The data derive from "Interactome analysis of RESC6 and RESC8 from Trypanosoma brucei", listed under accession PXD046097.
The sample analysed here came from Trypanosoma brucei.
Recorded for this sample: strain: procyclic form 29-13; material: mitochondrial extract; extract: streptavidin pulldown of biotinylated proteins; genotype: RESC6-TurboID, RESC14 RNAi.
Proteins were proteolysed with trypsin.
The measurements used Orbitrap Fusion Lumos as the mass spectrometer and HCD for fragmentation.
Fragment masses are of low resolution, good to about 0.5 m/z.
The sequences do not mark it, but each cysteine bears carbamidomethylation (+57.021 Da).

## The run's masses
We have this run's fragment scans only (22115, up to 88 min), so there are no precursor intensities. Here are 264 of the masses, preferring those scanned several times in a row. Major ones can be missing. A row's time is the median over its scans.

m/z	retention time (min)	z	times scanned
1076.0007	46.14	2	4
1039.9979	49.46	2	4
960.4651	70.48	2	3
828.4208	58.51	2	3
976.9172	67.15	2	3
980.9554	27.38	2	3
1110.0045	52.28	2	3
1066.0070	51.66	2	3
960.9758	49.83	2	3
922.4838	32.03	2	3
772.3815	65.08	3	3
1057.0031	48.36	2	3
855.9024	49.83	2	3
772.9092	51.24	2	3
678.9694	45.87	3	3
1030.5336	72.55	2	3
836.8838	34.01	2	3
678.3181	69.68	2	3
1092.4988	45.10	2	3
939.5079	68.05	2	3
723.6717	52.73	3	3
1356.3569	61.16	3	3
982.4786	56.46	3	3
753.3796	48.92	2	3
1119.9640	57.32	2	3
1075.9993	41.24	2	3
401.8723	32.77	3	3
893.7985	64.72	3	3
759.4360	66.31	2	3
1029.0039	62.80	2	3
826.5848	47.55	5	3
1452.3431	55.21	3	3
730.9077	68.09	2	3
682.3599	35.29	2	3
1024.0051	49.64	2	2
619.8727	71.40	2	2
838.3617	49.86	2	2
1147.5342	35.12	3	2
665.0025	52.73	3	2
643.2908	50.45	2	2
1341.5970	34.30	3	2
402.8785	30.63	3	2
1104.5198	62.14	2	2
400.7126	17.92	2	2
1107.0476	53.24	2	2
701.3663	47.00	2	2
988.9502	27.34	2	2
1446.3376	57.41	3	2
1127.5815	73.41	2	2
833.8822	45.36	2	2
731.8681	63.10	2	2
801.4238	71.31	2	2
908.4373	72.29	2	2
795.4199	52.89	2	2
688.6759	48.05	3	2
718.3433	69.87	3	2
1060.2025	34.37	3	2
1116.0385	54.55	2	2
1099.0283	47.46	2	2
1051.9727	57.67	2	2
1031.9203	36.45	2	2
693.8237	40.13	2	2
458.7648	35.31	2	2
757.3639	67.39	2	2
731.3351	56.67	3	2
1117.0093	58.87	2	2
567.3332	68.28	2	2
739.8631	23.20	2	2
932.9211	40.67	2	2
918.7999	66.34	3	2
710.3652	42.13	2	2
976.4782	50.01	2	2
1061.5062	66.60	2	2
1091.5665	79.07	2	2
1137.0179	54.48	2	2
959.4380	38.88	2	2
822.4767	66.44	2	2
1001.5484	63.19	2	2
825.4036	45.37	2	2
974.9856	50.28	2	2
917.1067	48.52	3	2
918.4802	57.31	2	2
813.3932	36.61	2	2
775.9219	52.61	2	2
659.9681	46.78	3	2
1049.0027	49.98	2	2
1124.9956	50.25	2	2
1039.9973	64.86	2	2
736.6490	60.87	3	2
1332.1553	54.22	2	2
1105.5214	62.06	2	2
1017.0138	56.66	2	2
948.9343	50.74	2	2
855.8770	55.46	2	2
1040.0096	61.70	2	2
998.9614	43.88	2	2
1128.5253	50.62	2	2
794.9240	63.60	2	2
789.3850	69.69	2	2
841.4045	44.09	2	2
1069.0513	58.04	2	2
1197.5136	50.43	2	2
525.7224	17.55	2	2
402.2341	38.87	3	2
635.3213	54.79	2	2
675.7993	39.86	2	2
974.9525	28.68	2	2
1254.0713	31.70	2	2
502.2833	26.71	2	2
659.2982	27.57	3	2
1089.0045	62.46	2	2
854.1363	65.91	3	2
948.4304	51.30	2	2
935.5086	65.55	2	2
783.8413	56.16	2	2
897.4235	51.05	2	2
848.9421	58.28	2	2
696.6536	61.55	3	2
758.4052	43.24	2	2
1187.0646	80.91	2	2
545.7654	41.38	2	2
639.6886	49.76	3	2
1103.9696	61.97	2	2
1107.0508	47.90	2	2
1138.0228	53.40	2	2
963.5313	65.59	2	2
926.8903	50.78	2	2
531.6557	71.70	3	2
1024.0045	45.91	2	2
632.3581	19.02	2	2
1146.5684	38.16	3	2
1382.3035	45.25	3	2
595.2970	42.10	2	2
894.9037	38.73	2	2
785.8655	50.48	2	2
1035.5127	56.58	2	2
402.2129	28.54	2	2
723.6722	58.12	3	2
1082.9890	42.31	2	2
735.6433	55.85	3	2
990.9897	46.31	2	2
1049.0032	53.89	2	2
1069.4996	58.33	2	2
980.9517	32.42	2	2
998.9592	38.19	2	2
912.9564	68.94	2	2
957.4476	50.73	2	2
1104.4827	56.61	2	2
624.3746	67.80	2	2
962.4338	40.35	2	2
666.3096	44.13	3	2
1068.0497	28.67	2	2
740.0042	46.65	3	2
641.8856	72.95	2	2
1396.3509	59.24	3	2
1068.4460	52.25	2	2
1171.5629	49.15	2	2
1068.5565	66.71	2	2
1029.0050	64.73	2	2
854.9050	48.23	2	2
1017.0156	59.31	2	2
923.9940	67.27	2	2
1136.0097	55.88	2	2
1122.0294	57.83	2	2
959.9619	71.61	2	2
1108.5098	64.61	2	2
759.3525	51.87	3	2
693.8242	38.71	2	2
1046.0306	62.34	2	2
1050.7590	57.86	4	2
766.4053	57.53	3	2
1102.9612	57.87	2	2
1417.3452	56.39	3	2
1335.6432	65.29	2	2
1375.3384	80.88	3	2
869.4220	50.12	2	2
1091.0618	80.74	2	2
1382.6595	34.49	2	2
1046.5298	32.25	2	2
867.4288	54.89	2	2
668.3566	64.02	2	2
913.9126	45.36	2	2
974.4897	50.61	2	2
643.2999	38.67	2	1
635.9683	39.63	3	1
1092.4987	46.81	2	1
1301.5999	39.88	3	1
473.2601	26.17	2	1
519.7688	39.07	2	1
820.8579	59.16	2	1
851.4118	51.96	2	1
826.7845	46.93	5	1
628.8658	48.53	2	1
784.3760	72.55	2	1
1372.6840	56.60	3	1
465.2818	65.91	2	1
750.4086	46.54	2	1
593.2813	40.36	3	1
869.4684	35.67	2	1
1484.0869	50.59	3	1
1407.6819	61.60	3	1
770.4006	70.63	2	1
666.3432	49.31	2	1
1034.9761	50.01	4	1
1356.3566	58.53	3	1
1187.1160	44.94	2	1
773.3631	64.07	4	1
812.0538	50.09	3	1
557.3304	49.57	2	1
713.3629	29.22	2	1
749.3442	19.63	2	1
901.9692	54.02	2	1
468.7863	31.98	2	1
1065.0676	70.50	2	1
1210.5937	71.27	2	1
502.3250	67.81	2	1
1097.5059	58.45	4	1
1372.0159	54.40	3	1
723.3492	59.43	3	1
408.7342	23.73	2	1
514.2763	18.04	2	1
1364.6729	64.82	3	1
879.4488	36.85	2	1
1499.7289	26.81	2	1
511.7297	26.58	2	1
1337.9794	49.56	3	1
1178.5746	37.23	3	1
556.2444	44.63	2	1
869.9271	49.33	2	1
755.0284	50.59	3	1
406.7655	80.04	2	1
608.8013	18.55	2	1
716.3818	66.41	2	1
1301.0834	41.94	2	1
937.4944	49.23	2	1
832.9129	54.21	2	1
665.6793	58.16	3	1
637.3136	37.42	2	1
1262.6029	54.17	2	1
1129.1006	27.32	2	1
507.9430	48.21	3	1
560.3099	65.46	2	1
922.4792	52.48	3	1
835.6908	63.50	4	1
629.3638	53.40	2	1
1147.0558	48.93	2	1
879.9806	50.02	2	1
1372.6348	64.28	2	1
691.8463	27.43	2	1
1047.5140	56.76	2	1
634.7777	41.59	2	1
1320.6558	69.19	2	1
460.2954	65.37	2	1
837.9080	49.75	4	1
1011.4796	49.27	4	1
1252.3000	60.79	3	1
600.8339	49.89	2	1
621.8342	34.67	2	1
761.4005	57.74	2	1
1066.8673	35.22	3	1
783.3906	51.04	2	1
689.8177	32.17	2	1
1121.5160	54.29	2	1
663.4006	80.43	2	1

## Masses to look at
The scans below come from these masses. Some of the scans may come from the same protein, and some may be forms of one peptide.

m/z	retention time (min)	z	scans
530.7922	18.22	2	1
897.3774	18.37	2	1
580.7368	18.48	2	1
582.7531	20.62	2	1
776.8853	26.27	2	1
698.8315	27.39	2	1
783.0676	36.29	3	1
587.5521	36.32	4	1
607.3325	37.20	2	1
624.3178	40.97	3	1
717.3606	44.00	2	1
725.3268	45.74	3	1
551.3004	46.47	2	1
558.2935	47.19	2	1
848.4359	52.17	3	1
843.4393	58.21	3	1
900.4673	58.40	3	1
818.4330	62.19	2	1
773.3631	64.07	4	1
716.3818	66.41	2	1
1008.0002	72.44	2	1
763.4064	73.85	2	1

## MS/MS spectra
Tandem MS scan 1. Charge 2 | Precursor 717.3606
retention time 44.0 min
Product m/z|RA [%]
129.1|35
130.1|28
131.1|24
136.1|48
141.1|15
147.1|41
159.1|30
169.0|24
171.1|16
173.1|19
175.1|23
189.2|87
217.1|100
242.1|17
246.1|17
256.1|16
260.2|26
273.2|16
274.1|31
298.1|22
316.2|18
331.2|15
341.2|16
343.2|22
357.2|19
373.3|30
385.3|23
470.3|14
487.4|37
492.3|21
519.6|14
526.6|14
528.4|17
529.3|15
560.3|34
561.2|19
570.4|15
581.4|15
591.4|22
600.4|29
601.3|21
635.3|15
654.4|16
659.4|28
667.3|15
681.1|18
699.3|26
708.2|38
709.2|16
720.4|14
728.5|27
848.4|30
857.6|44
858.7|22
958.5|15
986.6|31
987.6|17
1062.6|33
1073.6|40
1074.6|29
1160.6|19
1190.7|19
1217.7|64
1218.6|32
Match: SEGSSEEQLNLLK [near certain, 99%]
Protein: Uncharacterized protein (Tb04.2L9.800, Q581S8)
Identified fragments:
129.1: y1-H2O
147.1: y1
189.2: a2
217.1: b2
246.1: a3
256.1: b3-H2O
260.2: y2
274.1: b3
343.2: b4-H2O
373.3: y3
470.3: y4-NH3
487.4: y4
600.4: y5
708.2: prec-H2O(2+)
728.5: y6
857.6: y7
858.7: y7+i
986.6: y8
987.6: y8+i
1073.6: y9
1074.6: y9+i
1160.6: y10
1217.7: y11
1218.6: y11+i

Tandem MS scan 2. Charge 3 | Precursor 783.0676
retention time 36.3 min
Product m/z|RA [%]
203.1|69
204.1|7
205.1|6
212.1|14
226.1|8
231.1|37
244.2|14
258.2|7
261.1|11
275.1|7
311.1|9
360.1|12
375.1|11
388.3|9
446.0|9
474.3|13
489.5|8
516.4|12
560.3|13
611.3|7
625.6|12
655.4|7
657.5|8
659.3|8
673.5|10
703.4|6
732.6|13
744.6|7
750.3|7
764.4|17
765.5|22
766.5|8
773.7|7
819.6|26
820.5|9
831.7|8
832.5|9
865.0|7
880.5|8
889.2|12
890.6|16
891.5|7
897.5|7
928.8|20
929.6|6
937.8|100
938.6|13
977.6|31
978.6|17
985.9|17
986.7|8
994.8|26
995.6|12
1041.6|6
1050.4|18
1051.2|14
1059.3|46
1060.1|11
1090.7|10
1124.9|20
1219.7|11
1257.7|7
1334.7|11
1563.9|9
Match: VMENPNVTKDELSASTDKLQK [near certain, 99%]
Protein: Heat shock 70 kDa protein, mitochondrial, putative (Tb06.4F7.750, Q585X3)
Identified fragments:
203.1: a2
231.1: b2
258.2: y2-NH3
275.1: y2
360.1: b3
388.3: y3
446.0: y8(2+) or y12(3+)
474.3: b4
489.5: y9(2+)
516.4: y4
625.6: y17(3+)
732.6: y6
750.3: y20(3+)
773.7: y14-H2O(2+)
819.6: y7
820.5: y7+i
889.2: y16(2+)
890.6: y8
891.5: y8+i
937.8: y17(2+)
977.6: y9
978.6: y9+i
994.8: y18(2+)
1059.3: y19(2+)
1090.7: y10
1124.9: y20(2+)
1219.7: y11
1257.7: b11
1334.7: y12
1563.9: y14

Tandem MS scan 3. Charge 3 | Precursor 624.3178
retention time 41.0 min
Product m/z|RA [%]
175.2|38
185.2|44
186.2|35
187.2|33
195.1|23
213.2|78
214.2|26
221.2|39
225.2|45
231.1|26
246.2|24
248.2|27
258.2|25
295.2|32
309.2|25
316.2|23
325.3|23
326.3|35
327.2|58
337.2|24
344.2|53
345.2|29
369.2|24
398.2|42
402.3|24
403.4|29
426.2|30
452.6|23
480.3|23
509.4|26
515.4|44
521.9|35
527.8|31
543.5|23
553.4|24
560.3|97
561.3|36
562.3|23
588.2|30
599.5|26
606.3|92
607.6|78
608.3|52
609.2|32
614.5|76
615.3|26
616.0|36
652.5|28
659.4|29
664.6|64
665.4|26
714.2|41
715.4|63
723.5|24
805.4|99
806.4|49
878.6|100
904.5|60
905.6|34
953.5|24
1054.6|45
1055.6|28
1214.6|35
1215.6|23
Match: ETNVVLCTDDAHLVQR picked at isotope +1 [very likely, 90%]
Protein: Uncharacterized protein (Tb04.2L9.800, Q581S8)
Identified fragments:
175.2: y1
231.1: b2
258.2: y4(2+)
402.3: y3
509.4: y13(3+)
515.4: y4
527.8: y9(2+)
543.5: b5
652.5: y5
664.6: y11(2+)
714.2: y12(2+)
723.5: y6
953.5: y8
1054.6: y9
1055.6: y9+i
1214.6: y10
1215.6: y10+i

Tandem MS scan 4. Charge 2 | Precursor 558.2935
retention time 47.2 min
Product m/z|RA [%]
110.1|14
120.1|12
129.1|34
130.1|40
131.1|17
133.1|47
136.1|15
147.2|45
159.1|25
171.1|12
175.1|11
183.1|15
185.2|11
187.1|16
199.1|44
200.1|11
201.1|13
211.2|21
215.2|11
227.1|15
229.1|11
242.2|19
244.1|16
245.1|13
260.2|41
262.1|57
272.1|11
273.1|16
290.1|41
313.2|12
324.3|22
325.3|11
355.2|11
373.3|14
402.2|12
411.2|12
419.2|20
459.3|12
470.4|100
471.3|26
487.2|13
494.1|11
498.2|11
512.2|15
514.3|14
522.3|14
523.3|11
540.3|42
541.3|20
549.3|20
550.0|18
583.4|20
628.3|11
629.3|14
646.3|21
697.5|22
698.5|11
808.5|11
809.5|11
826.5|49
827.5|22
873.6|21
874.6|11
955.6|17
Match: CEENLPLLK [near certain, 99%]
Protein: Mitochondrial SSU ribosomal protein (Tb11.02.0130, Q386Q7)
Identified fragments:
129.1: y1-H2O
130.1: y1-NH3
133.1: a1
147.2: y1
242.2: y2-H2O
260.2: y2
262.1: a2
272.1: b2-H2O
290.1: b2
373.3: y3
419.2: b3
470.4: y4
471.3: y4+i
549.3: prec-H2O(2+)
583.4: y5
628.3: b5-H2O
629.3: b5-NH3
646.3: b5
697.5: y6
698.5: y6+i
808.5: y7-H2O
826.5: y7
827.5: y7+i
955.6: y8

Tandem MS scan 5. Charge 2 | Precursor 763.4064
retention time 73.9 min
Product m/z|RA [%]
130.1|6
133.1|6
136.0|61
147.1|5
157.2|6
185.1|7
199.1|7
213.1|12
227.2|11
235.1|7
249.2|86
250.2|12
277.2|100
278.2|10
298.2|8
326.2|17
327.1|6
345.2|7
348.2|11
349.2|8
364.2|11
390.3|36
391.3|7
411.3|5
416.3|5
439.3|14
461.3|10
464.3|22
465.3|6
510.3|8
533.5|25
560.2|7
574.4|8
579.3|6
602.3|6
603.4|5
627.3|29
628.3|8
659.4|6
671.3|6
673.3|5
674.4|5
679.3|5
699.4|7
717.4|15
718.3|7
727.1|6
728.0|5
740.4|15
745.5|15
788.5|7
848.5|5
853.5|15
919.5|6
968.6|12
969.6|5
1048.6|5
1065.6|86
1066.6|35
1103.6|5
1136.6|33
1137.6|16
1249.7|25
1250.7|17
Match: YLLAPDLLYDMAK [near certain, 99%]
Protein: Uncharacterized protein (Tb07.5F10.330, Q57UQ0)
Identified fragments:
130.1: y1-NH3
147.1: y1
249.2: a2
277.2: b2
349.2: y3
390.3: b3
391.3: b3+i
461.3: b4
464.3: y4
465.3: y4+i
533.5: y9(2+)
627.3: y5
628.3: y5+i
673.3: b6
740.4: y6
853.5: y7
968.6: y8
969.6: y8+i
1048.6: y9-NH3
1065.6: y9
1066.6: y9+i
1136.6: y10
1137.6: y10+i
1249.7: y11
1250.7: y11+i

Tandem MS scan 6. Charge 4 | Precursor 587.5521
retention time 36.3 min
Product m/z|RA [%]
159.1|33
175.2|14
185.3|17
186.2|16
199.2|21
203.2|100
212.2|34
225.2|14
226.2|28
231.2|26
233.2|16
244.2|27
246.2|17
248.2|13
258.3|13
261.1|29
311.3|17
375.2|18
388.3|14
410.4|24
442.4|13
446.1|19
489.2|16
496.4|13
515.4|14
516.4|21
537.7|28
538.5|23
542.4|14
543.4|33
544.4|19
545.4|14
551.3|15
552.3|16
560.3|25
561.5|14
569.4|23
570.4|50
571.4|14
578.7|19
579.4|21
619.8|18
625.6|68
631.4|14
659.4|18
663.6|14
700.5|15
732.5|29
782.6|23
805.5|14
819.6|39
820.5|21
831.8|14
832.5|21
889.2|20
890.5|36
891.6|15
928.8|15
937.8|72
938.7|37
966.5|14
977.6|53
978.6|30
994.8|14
The same neutral mass as scan 2, in a different charge state and at about the same time. Recurring here: that scan's y6, y7, y8, y9, y16(2+), y17(2+), y17(3+) and y18(2+).
Match: VMENPNVTKDELSASTDKLQK [near certain, 99%]
Protein: Heat shock 70 kDa protein, mitochondrial, putative (Tb06.4F7.750, Q585X3)
Identified fragments:
203.2: a2
231.2: b2
258.3: y2-NH3
388.3: y3
410.4: y7(2+)
516.4: y4
543.4: a5
625.6: y17(3+)
631.4: y5
732.5: y6
782.6: y14(2+)
819.6: y7
820.5: y7+i
889.2: y16(2+)
890.5: y8
891.6: y8+i
937.8: y17(2+)
977.6: y9
978.6: y9+i
994.8: y18(2+)

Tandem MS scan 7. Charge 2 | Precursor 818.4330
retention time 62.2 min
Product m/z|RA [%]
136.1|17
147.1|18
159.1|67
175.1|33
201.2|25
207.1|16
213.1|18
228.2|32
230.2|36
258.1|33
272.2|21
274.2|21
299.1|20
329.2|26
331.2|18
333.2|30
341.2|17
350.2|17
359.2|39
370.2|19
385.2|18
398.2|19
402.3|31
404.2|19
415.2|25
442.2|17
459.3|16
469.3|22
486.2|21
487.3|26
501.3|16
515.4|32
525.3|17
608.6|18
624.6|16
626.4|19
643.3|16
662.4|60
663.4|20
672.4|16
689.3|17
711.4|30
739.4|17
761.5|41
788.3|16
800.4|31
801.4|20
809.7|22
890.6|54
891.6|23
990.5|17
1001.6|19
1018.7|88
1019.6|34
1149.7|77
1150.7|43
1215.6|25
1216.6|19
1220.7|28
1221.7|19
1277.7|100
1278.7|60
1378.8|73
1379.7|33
Match: SAVTGAMQEVFLQVR [near certain, 99%]
Protein: Uncharacterized protein (Tb11.02.0800, Q386I2)
Identified fragments:
159.1: b2
175.1: y1
230.2: a3
258.1: b3
274.2: y2
331.2: a4
341.2: b4-H2O
359.2: b4
385.2: y3-NH3
398.2: b5-H2O
402.3: y3
459.3: a6
469.3: b6-H2O
487.3: b6
515.4: y4
662.4: y5
663.4: y5+i
739.4: y13(2+)
761.5: y6
809.7: prec-H2O(2+)
890.6: y7
891.6: y7+i
1001.6: y8-NH3
1018.7: y8
1019.6: y8+i
1149.7: y9
1150.7: y9+i
1220.7: y10
1221.7: y10+i
1277.7: y11
1278.7: y11+i
1378.8: y12
1379.7: y12+i

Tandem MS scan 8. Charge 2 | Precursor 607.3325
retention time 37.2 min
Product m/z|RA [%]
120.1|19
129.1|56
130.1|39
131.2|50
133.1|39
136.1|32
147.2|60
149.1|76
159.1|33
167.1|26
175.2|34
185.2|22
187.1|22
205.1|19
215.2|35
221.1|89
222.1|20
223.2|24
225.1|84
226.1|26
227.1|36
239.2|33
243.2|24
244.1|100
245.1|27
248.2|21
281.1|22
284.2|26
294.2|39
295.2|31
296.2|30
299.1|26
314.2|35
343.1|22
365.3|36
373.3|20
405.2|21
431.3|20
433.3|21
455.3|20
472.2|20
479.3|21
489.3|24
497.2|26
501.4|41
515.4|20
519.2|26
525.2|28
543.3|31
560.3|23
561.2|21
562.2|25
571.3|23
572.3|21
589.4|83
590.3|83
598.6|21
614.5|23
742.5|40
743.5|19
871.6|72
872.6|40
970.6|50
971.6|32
Match: DQVEQIQVVR [near certain, 99%]
Protein: Uncharacterized protein (Tb11.02.0800, Q386I2)
Identified fragments:
175.2: y1
244.1: b2
343.1: b3
373.3: y3
472.2: b4
501.4: y4
598.6: prec-H2O(2+)
614.5: y5
742.5: y6
743.5: y6+i
871.6: y7
872.6: y7+i
970.6: y8
971.6: y8+i

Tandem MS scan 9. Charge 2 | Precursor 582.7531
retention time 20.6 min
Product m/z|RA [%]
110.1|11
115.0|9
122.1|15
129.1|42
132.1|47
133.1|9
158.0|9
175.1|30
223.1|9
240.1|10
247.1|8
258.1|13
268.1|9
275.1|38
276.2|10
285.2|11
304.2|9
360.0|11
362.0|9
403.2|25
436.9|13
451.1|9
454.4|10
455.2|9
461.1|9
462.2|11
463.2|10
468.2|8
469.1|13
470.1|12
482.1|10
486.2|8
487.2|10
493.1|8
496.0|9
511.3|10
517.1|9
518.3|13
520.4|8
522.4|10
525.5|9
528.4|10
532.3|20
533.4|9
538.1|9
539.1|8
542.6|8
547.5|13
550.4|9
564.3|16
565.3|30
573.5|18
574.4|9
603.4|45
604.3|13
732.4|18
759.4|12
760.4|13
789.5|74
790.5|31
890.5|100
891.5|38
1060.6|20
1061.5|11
Match: NCTGEAEVER [near certain, 99%]
Protein: Uncharacterized protein (Tb04.2L9.800, Q581S8)
Identified fragments:
175.1: y1
247.1: a2
258.1: b2-NH3
275.1: b2
304.2: y2
403.2: y3
532.3: y4
533.4: y4+i
603.4: y5
604.3: y5+i
732.4: y6
789.5: y7
790.5: y7+i
890.5: y8
891.5: y8+i

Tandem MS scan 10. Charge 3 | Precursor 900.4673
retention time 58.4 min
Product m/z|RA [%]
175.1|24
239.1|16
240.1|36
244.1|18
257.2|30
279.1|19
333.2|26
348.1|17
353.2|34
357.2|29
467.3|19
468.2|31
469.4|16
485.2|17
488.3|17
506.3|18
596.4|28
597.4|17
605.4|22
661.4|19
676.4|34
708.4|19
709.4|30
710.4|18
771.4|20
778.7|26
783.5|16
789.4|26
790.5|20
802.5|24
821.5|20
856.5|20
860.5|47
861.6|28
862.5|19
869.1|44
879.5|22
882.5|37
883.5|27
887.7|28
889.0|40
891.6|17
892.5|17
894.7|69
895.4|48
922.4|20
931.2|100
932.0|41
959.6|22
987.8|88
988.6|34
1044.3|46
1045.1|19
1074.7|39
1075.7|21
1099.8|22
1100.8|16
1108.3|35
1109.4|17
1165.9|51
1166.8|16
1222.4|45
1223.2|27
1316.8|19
Match: QQLDQLLSSNQQNKDVALAVEAMR [near certain, 99%]
Protein: Uncharacterized protein (Tb11.02.0800, Q386I2)
Identified fragments:
175.1: y1
239.1: b2-H2O
240.1: b2-NH3
257.2: b2
467.3: b4-H2O
468.2: b4-NH3
485.2: b4
488.3: y4-H2O
506.3: y4
596.4: b5-NH3
605.4: y5
676.4: y6
708.4: b6-H2O
709.4: b6-NH3
710.4: b6-NH3+i
771.4: y7-H2O
789.4: y7
821.5: b7-H2O
860.5: y8
861.6: y8+i
887.7: y16(2+)
894.7: prec-H2O(3+)
931.2: y17(2+)
959.6: y9
987.8: y18(2+)
1044.3: y19(2+)
1074.7: y10
1075.7: y10+i
1108.3: y20(2+)
1165.9: y21(2+)
1222.4: y22(2+)
1316.8: y12

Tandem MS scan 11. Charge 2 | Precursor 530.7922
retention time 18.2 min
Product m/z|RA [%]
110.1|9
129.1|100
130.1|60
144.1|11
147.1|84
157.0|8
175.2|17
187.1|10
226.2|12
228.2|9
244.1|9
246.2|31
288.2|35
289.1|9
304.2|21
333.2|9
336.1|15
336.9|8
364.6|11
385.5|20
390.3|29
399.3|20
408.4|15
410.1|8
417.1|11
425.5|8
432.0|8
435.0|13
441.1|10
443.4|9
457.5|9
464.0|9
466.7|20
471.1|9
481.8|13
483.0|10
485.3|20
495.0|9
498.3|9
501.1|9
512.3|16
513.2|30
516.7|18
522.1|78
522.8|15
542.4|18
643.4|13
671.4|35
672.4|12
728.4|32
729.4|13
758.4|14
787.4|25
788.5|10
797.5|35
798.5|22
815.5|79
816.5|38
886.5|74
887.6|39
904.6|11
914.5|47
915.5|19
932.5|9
Match: RVTGAGEGSVK [near certain, 99%]
Protein: Uncharacterized protein (Tb04.2L9.800, Q581S8)
Identified fragments:
129.1: a1
147.1: y1
228.2: a2 or y2-H2O
246.2: y2
333.2: y3
390.3: y4
485.3: b5
522.1: prec-H2O(2+)
542.4: b6
643.4: a7
671.4: b7
672.4: b7+i
728.4: b8
729.4: b8+i
787.4: y9-H2O or a9
815.5: b9
816.5: b9+i
904.6: y10
914.5: b10
915.5: b10+i

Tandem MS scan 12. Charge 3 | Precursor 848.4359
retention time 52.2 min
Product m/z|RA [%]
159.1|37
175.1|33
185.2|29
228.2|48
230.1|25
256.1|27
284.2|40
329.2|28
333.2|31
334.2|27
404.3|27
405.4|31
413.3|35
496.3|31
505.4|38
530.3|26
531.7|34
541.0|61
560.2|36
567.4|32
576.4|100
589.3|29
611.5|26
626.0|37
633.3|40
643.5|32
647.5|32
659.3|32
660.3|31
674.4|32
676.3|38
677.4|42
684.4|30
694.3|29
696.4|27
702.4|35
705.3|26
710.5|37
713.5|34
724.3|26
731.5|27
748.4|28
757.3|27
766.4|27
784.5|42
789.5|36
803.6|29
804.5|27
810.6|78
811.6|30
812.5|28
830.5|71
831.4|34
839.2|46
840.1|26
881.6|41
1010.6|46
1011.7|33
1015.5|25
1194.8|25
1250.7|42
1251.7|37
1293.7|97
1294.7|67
Match: HTIFPHM(ox)EAAVPWEAPTLVQPR [very likely, 90%]
Protein: Uncharacterized protein (Tb04.2L9.800, Q581S8)
Identified fragments:
159.1: immonium W
175.1: y1
505.4: b8(2+)
541.0: b9(2+)
576.4: b10(2+)
626.0: b11(2+)
647.5: y11(2+)
674.4: b12(2+)
696.4: y6-NH3
713.5: y6
731.5: y19(3+)
810.6: y7
811.6: y7+i
881.6: y8
1010.6: y9
1011.7: y9+i
1194.8: y21-H2O(2+)
1250.7: b11
1251.7: b11+i
1293.7: y11
1294.7: y11+i

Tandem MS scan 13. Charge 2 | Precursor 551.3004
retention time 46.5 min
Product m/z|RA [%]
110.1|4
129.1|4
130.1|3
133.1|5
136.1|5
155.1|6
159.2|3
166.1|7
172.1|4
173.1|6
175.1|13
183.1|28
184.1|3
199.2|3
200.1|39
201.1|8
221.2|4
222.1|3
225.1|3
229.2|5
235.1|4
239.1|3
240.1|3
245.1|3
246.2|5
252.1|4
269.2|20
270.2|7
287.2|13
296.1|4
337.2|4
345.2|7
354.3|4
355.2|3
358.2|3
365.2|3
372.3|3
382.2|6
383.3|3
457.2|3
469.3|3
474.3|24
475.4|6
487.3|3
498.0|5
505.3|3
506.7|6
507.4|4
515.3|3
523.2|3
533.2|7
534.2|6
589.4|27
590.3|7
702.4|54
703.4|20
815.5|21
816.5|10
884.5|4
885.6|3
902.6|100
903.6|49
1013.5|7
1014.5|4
Match: AQSILDEVAR [near certain, 99%]
Protein: Mitochondrial SSU ribosomal protein (Tb11.02.0130, Q386Q7)
Identified fragments:
172.1: a2
175.1: y1
183.1: b2-NH3
200.1: b2
229.2: y2-NH3
246.2: y2
269.2: b3-H2O
287.2: b3
345.2: y3
372.3: a4
382.2: b4-H2O
474.3: y4
475.4: y4+i
589.4: y5
590.3: y5+i
702.4: y6
703.4: y6+i
815.5: y7
816.5: y7+i
884.5: y8-H2O
902.6: y8
903.6: y8+i
1013.5: y9-NH3
1014.5: y9-NH3+i

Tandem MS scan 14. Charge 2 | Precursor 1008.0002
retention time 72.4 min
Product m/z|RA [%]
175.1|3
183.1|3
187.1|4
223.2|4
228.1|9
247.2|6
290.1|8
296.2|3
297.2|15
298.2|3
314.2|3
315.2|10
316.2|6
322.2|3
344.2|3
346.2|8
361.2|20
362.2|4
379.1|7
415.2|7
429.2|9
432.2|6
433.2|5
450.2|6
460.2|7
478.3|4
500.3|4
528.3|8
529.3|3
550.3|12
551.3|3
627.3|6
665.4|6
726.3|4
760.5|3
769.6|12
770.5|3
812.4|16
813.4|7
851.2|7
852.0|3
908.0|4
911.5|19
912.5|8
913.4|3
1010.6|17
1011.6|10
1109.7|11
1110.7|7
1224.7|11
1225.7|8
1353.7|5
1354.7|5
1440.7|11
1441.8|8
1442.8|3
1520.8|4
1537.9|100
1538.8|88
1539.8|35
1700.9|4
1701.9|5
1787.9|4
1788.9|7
Match: GAVSYPSEDVVVFDEVFR [very likely, 90%]
Protein: Uncharacterized protein (Tb04.2L9.800, Q581S8)
Identified fragments:
175.1: y1
228.1: b3
297.2: b4-H2O
315.2: b4
322.2: y2
450.2: a5
460.2: b5-H2O
478.3: b5
550.3: y4
551.3: y4+i
665.4: y5
760.5: y13-H2O(2+)
769.6: y13(2+)
812.4: y6
813.4: y6+i
851.2: y14(2+)
911.5: y7
912.5: y7+i
1010.6: y8
1011.6: y8+i
1109.7: y9
1110.7: y9+i
1224.7: y10
1225.7: y10+i
1353.7: y11
1354.7: y11+i
1440.7: y12
1441.8: y12+i
1520.8: y13-NH3
1537.9: y13
1538.8: y13+i
1700.9: y14
1701.9: y14+i
1787.9: y15

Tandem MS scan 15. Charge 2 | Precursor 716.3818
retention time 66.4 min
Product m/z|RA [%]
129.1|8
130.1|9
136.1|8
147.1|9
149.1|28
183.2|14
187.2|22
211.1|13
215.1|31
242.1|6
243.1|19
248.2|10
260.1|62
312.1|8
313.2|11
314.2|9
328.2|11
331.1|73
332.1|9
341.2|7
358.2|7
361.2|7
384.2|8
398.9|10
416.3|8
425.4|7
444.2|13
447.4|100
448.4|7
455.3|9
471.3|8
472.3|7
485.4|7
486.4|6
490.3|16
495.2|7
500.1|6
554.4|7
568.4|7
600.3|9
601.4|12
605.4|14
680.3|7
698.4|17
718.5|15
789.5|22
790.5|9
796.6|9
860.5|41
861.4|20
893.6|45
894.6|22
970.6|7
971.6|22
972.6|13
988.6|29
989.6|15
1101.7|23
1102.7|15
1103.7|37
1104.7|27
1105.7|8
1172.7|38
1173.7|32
Match: MQALQAALDELTK [near certain, 99%]
Protein: Uncharacterized protein (Tb11.02.0800, Q386I2)
Identified fragments:
129.1: y1-H2O
130.1: y1-NH3
147.1: y1
242.1: b2-H2O
243.1: b2-NH3
248.2: y2
260.1: b2
313.2: b3-H2O
331.1: b3
361.2: y3
416.3: a4
444.2: b4
490.3: y4
554.4: b5-H2O
605.4: y5
718.5: y6
789.5: y7
790.5: y7+i
860.5: y8
861.4: y8+i
970.6: y9-H2O
971.6: y9-NH3
972.6: y9-NH3+i
988.6: y9
989.6: y9+i
1101.7: y10
1102.7: y10+i
1172.7: y11
1173.7: y11+i

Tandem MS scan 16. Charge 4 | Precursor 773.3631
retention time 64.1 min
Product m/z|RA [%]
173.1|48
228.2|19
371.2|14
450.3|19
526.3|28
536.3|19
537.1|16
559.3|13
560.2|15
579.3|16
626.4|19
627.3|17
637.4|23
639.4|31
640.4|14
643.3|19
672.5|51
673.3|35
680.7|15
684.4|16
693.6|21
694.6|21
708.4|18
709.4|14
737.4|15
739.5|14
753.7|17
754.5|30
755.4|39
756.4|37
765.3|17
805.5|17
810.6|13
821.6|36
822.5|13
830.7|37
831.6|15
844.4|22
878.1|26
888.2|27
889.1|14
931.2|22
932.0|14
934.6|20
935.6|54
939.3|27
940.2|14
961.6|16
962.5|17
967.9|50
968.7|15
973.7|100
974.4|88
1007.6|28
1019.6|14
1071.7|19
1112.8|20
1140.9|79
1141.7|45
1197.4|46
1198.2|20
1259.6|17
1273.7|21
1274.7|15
Match: ATNGDTHLGGEDFDLCLSDHILEEFRK picked at isotope +1 [likely, 75%]; or ATN(deam)GDTHLGGEDFDLCLSDHILEEFRK [long shot, 15%]; or none of these [long shot, 10%]
Protein: Heat shock 70 kDa protein, mitochondrial, putative (Tb06.4F7.750, Q585X3)
Identified fragments for the first candidate:
173.1: b2
450.3: y3
536.3: y8(2+)
560.2: b6
579.3: y4
637.4: y10(2+)
708.4: y5
821.6: y6
822.5: y6+i
830.7: y13(2+)
878.1: y22(3+)
888.2: y14(2+)
934.6: y7
935.6: y24(3+)
961.6: y15(2+)
1071.7: y8
1140.9: y19(2+)
1197.4: y20(2+)
1273.7: y10
1274.7: y10+i

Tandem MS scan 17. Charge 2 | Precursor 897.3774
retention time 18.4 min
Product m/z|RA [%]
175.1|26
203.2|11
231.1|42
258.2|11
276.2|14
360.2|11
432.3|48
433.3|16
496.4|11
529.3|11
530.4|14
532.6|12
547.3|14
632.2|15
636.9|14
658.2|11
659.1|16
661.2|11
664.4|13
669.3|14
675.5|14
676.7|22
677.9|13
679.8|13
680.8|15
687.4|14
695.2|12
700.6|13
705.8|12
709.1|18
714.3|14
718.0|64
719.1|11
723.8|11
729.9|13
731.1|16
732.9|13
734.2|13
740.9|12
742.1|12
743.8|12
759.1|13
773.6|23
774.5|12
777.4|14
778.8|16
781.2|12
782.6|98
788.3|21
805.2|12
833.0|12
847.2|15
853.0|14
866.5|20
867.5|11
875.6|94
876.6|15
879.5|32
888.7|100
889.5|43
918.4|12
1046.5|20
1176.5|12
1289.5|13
Match: TEEQNEEEEEDRTR [near certain, 99%]
Protein: Uncharacterized protein (Tb07.5F10.330, Q57UQ0)
Identified fragments:
175.1: y1
203.2: a2
231.1: b2
258.2: y2-H2O
276.2: y2
360.2: b3
432.3: y3
433.3: y3+i
529.3: y4-H2O
547.3: y4
714.3: b6-NH3
718.0: y11(2+)
782.6: y12(2+)
788.3: y6-NH3
888.7: prec-H2O(2+)
1289.5: y10-NH3

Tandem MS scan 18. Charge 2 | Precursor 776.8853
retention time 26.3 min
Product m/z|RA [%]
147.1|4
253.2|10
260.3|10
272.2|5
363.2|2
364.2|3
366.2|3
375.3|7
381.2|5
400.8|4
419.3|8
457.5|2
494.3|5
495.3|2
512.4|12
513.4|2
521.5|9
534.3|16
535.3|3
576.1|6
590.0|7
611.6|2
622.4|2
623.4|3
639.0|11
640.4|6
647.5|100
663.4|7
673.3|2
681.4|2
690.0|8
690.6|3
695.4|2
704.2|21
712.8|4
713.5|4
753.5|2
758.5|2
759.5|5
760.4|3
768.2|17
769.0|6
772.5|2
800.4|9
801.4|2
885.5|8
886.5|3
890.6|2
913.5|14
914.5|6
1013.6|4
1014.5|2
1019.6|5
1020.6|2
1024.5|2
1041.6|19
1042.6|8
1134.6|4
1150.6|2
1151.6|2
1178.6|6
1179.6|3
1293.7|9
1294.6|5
Match: RFDDEHIQHDIK [very likely, 90%]
Protein: Heat shock 70 kDa protein, mitochondrial, putative (Tb06.4F7.750, Q585X3)
Identified fragments:
147.1: y1
260.3: y2
375.3: y3
419.3: b3
494.3: y4-H2O
512.4: y4
513.4: y4+i
521.5: b8(2+)
534.3: b4
535.3: b4+i
622.4: y5-H2O
623.4: y5-NH3
640.4: y5
647.5: b10(2+)
663.4: b5
704.2: b11(2+)
753.5: y6
768.2: prec-H2O(2+)
772.5: a6
800.4: b6
801.4: b6+i
885.5: a7
890.6: y7
913.5: b7
914.5: b7+i
1013.6: a8
1019.6: y8
1020.6: y8+i
1024.5: b8-NH3
1041.6: b8
1042.6: b8+i
1134.6: y9
1150.6: a9
1178.6: b9
1179.6: b9+i
1293.7: b10
1294.6: b10+i

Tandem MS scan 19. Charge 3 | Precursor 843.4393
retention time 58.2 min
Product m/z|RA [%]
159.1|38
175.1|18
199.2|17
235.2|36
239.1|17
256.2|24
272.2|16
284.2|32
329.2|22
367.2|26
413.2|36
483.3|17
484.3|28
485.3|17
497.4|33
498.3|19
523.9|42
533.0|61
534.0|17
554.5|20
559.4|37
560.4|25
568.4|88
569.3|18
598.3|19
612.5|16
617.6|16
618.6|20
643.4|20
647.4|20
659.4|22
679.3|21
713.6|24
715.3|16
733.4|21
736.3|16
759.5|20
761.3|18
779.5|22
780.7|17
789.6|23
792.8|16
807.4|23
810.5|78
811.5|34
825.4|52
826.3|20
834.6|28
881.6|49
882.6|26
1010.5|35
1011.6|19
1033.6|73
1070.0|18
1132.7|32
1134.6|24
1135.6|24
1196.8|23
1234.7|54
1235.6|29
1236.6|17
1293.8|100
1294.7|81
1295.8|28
Match: HTIFPHMEAAVPWEAPTLVQPR picked at isotope +1 [near certain, 99%]
Protein: Uncharacterized protein (Tb04.2L9.800, Q581S8)
Identified fragments:
159.1: immonium W
175.1: y1
239.1: b2
272.2: y2
367.2: b6(2+)
497.4: b8(2+)
533.0: b9(2+)
568.4: b10(2+) or a5
612.5: y5
647.4: y11(2+)
713.6: y6
715.3: b6-H2O
733.4: b6
810.5: y7
811.5: y7+i
881.6: y8
882.6: y8+i
1010.5: y9
1011.6: y9+i
1196.8: y10
1234.7: b11
1235.6: b11+i
1293.8: y11
1294.7: y11+i

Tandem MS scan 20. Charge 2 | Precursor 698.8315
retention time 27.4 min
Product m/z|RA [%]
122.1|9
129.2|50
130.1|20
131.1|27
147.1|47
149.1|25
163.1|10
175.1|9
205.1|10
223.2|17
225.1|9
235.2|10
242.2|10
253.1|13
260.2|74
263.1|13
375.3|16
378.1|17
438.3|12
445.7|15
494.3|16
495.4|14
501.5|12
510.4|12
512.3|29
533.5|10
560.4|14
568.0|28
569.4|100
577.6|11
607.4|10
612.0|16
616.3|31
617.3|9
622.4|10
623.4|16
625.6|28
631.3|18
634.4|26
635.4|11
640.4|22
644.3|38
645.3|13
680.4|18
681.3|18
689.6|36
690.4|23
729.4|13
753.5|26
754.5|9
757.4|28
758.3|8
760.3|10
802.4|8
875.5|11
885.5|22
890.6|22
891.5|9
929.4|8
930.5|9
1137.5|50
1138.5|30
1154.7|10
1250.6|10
Against scan 18, the neutral mass is about 156.11 Da lighter. The peaks in common include scan 18's y1, y2, y3, y4, y5, y6 and y7. Moved by the same mass: scan 18's b3 to 263.1 (b2 here), b4 to 378.1 (b3 here), b6 to 644.3 (b5 here), b7 to 757.4 (b6 here), b8 to 885.5 (b7 here).
Match: FDDEHIQHDIK [near certain, 99%]
Protein: Heat shock 70 kDa protein, mitochondrial, putative (Tb06.4F7.750, Q585X3)
Identified fragments:
129.2: y1-H2O
147.1: y1
235.2: a2
242.2: y2-H2O
260.2: y2
263.1: b2
375.3: y3
378.1: b3
510.4: y8(2+)
512.3: y4
568.0: y9(2+)
569.4: b9(2+)
616.3: y10-H2O(2+) or a5
622.4: y5-H2O
623.4: y5-NH3
625.6: y10(2+)
640.4: y5
644.3: b5
645.3: b5+i
689.6: prec-H2O(2+)
729.4: a6
753.5: y6
754.5: y6+i
757.4: b6
758.3: b6+i
885.5: b7
890.6: y7
891.5: y7+i
1137.5: b9
1138.5: b9+i
1250.6: b10

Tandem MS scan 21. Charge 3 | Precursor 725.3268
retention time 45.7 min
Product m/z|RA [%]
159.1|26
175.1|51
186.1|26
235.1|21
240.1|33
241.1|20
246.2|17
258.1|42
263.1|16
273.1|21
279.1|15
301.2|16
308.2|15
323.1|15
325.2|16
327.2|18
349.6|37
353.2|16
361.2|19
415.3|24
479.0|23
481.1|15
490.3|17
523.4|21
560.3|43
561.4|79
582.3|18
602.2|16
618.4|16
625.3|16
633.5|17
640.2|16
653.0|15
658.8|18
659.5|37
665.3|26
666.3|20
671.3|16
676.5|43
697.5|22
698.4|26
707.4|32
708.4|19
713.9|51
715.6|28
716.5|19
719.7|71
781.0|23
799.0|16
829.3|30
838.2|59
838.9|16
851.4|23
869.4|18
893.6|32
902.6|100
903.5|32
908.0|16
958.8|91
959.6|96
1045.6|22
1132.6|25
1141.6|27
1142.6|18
Match: EQIENMIRDSEMHAEADR [near certain, 99%]
Protein: Heat shock 70 kDa protein, mitochondrial, putative (Tb06.4F7.750, Q585X3)
Identified fragments:
175.1: y1
240.1: b2-H2O
258.1: b2
349.6: y6(2+) or y9(3+)
353.2: b3-H2O
361.2: y3
415.3: y7(2+)
490.3: y4
523.4: y9(2+)
561.4: y5
602.2: y15(3+)
658.8: y11(2+)
698.4: y6
715.6: y12(2+)
719.7: prec-H2O(3+)
781.0: y13(2+)
829.3: y7
838.2: y14(2+)
902.6: y15(2+)
958.8: y16(2+)
1045.6: y9

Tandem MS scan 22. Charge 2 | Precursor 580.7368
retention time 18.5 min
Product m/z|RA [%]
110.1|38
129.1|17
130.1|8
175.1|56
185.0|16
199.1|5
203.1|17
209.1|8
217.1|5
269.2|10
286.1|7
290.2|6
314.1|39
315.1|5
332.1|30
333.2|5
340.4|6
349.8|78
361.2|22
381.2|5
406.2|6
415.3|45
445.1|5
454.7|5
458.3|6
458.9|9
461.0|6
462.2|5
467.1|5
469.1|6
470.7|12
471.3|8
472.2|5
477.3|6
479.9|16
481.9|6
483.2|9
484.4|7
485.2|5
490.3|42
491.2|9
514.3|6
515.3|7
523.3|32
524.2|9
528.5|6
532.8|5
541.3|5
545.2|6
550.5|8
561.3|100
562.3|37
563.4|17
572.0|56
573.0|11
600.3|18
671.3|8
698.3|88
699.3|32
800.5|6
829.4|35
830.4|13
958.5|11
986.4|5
Against scan 21, this peptide measures about 1013.50 Da lighter. Shared peaks include that scan's y3, y4, y5, y6, y7, y7(2+) and y9(2+).
Match: DSEMHAEADR [near certain, 99%]
Protein: Heat shock 70 kDa protein, mitochondrial, putative (Tb06.4F7.750, Q585X3)
Identified fragments:
110.1: immonium H
175.1: y1 or a2
185.0: b2-H2O
203.1: b2
290.2: y2
314.1: b3-H2O
332.1: b3
349.8: y6(2+)
361.2: y3
415.3: y7(2+)
445.1: b4-H2O
479.9: y8(2+)
490.3: y4
491.2: y4+i
523.3: y9(2+)
561.3: y5
562.3: y5+i
572.0: prec-H2O(2+)
600.3: b5
671.3: b6
698.3: y6
699.3: y6+i
800.5: b7
829.4: y7
830.4: y7+i
958.5: y8
986.4: b9

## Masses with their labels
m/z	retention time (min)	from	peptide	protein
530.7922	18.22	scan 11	RVTGAGEGSVK	Tb04.2L9.800
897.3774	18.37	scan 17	TEEQNEEEEEDRTR	Tb07.5F10.330
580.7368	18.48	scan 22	DSEMHAEADR	Tb06.4F7.750
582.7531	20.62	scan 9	NCTGEAEVER	Tb04.2L9.800
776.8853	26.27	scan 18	RFDDEHIQHDIK	Tb06.4F7.750
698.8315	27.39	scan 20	FDDEHIQHDIK	Tb06.4F7.750
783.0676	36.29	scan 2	VMENPNVTKDELSASTDKLQK	Tb06.4F7.750
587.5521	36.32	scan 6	VMENPNVTKDELSASTDKLQK	Tb06.4F7.750
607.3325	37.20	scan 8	DQVEQIQVVR	Uncharacterized protein (Q386I2)
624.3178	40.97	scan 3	ETNVVLCTDDAHLVQR picked at isotope +1	Tb04.2L9.800
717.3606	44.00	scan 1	SEGSSEEQLNLLK	Tb04.2L9.800
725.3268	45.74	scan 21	EQIENMIRDSEMHAEADR	Tb06.4F7.750
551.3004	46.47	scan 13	AQSILDEVAR	Mitochondrial SSU ribosomal protein (Q386Q7)
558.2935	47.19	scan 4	CEENLPLLK	Mitochondrial SSU ribosomal protein (Q386Q7)
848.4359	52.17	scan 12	HTIFPHM(ox)EAAVPWEAPTLVQPR	Tb04.2L9.800
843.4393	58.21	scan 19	HTIFPHMEAAVPWEAPTLVQPR picked at isotope +1	Tb04.2L9.800
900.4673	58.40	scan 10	QQLDQLLSSNQQNKDVALAVEAMR	Uncharacterized protein (Q386I2)
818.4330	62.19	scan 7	SAVTGAMQEVFLQVR	Uncharacterized protein (Q386I2)
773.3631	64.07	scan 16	ATNGDTHLGGEDFDLCLSDHILEEFRK picked at isotope +1 (modification uncertain)	Tb06.4F7.750
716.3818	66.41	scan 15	MQALQAALDELTK	Uncharacterized protein (Q386I2)
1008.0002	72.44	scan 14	GAVSYPSEDVVVFDEVFR	Tb04.2L9.800
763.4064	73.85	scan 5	YLLAPDLLYDMAK	Tb07.5F10.330

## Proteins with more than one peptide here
- Scans 1, 3, 9, 11, 12, 14 and 19: 6 peptides of Uncharacterized protein (Tb04.2L9.800, Q581S8). These scans cover residues 243-264, 388-400, 467-484, 493-502, 685-700 and 757-767 of its 970 residues.
- Scans 2, 6, 16, 18, 20, 21 and 22: 6 peptides of Heat shock 70 kDa protein, mitochondrial, putative (Tb06.4F7.750, Q585X3). These scans cover residues 100-111, 240-266, 530-547 and 594-614 of its 657 residues.
- Scans 4 and 13: 2 peptides of Mitochondrial SSU ribosomal protein (Tb11.02.0130, Q386Q7). These scans cover residues 167-176 and 411-419 of its 747 residues.
- Scans 5 and 17: 2 peptides of Uncharacterized protein (Tb07.5F10.330, Q57UQ0). These scans cover residues 242-254 and 302-315 of its 354 residues.
- Scans 7, 8, 10 and 15: 4 peptides of Uncharacterized protein (Tb11.02.0800, Q386I2). These scans cover residues 732-741, 775-789, 939-962 and 1085-1097 of its 1501 residues.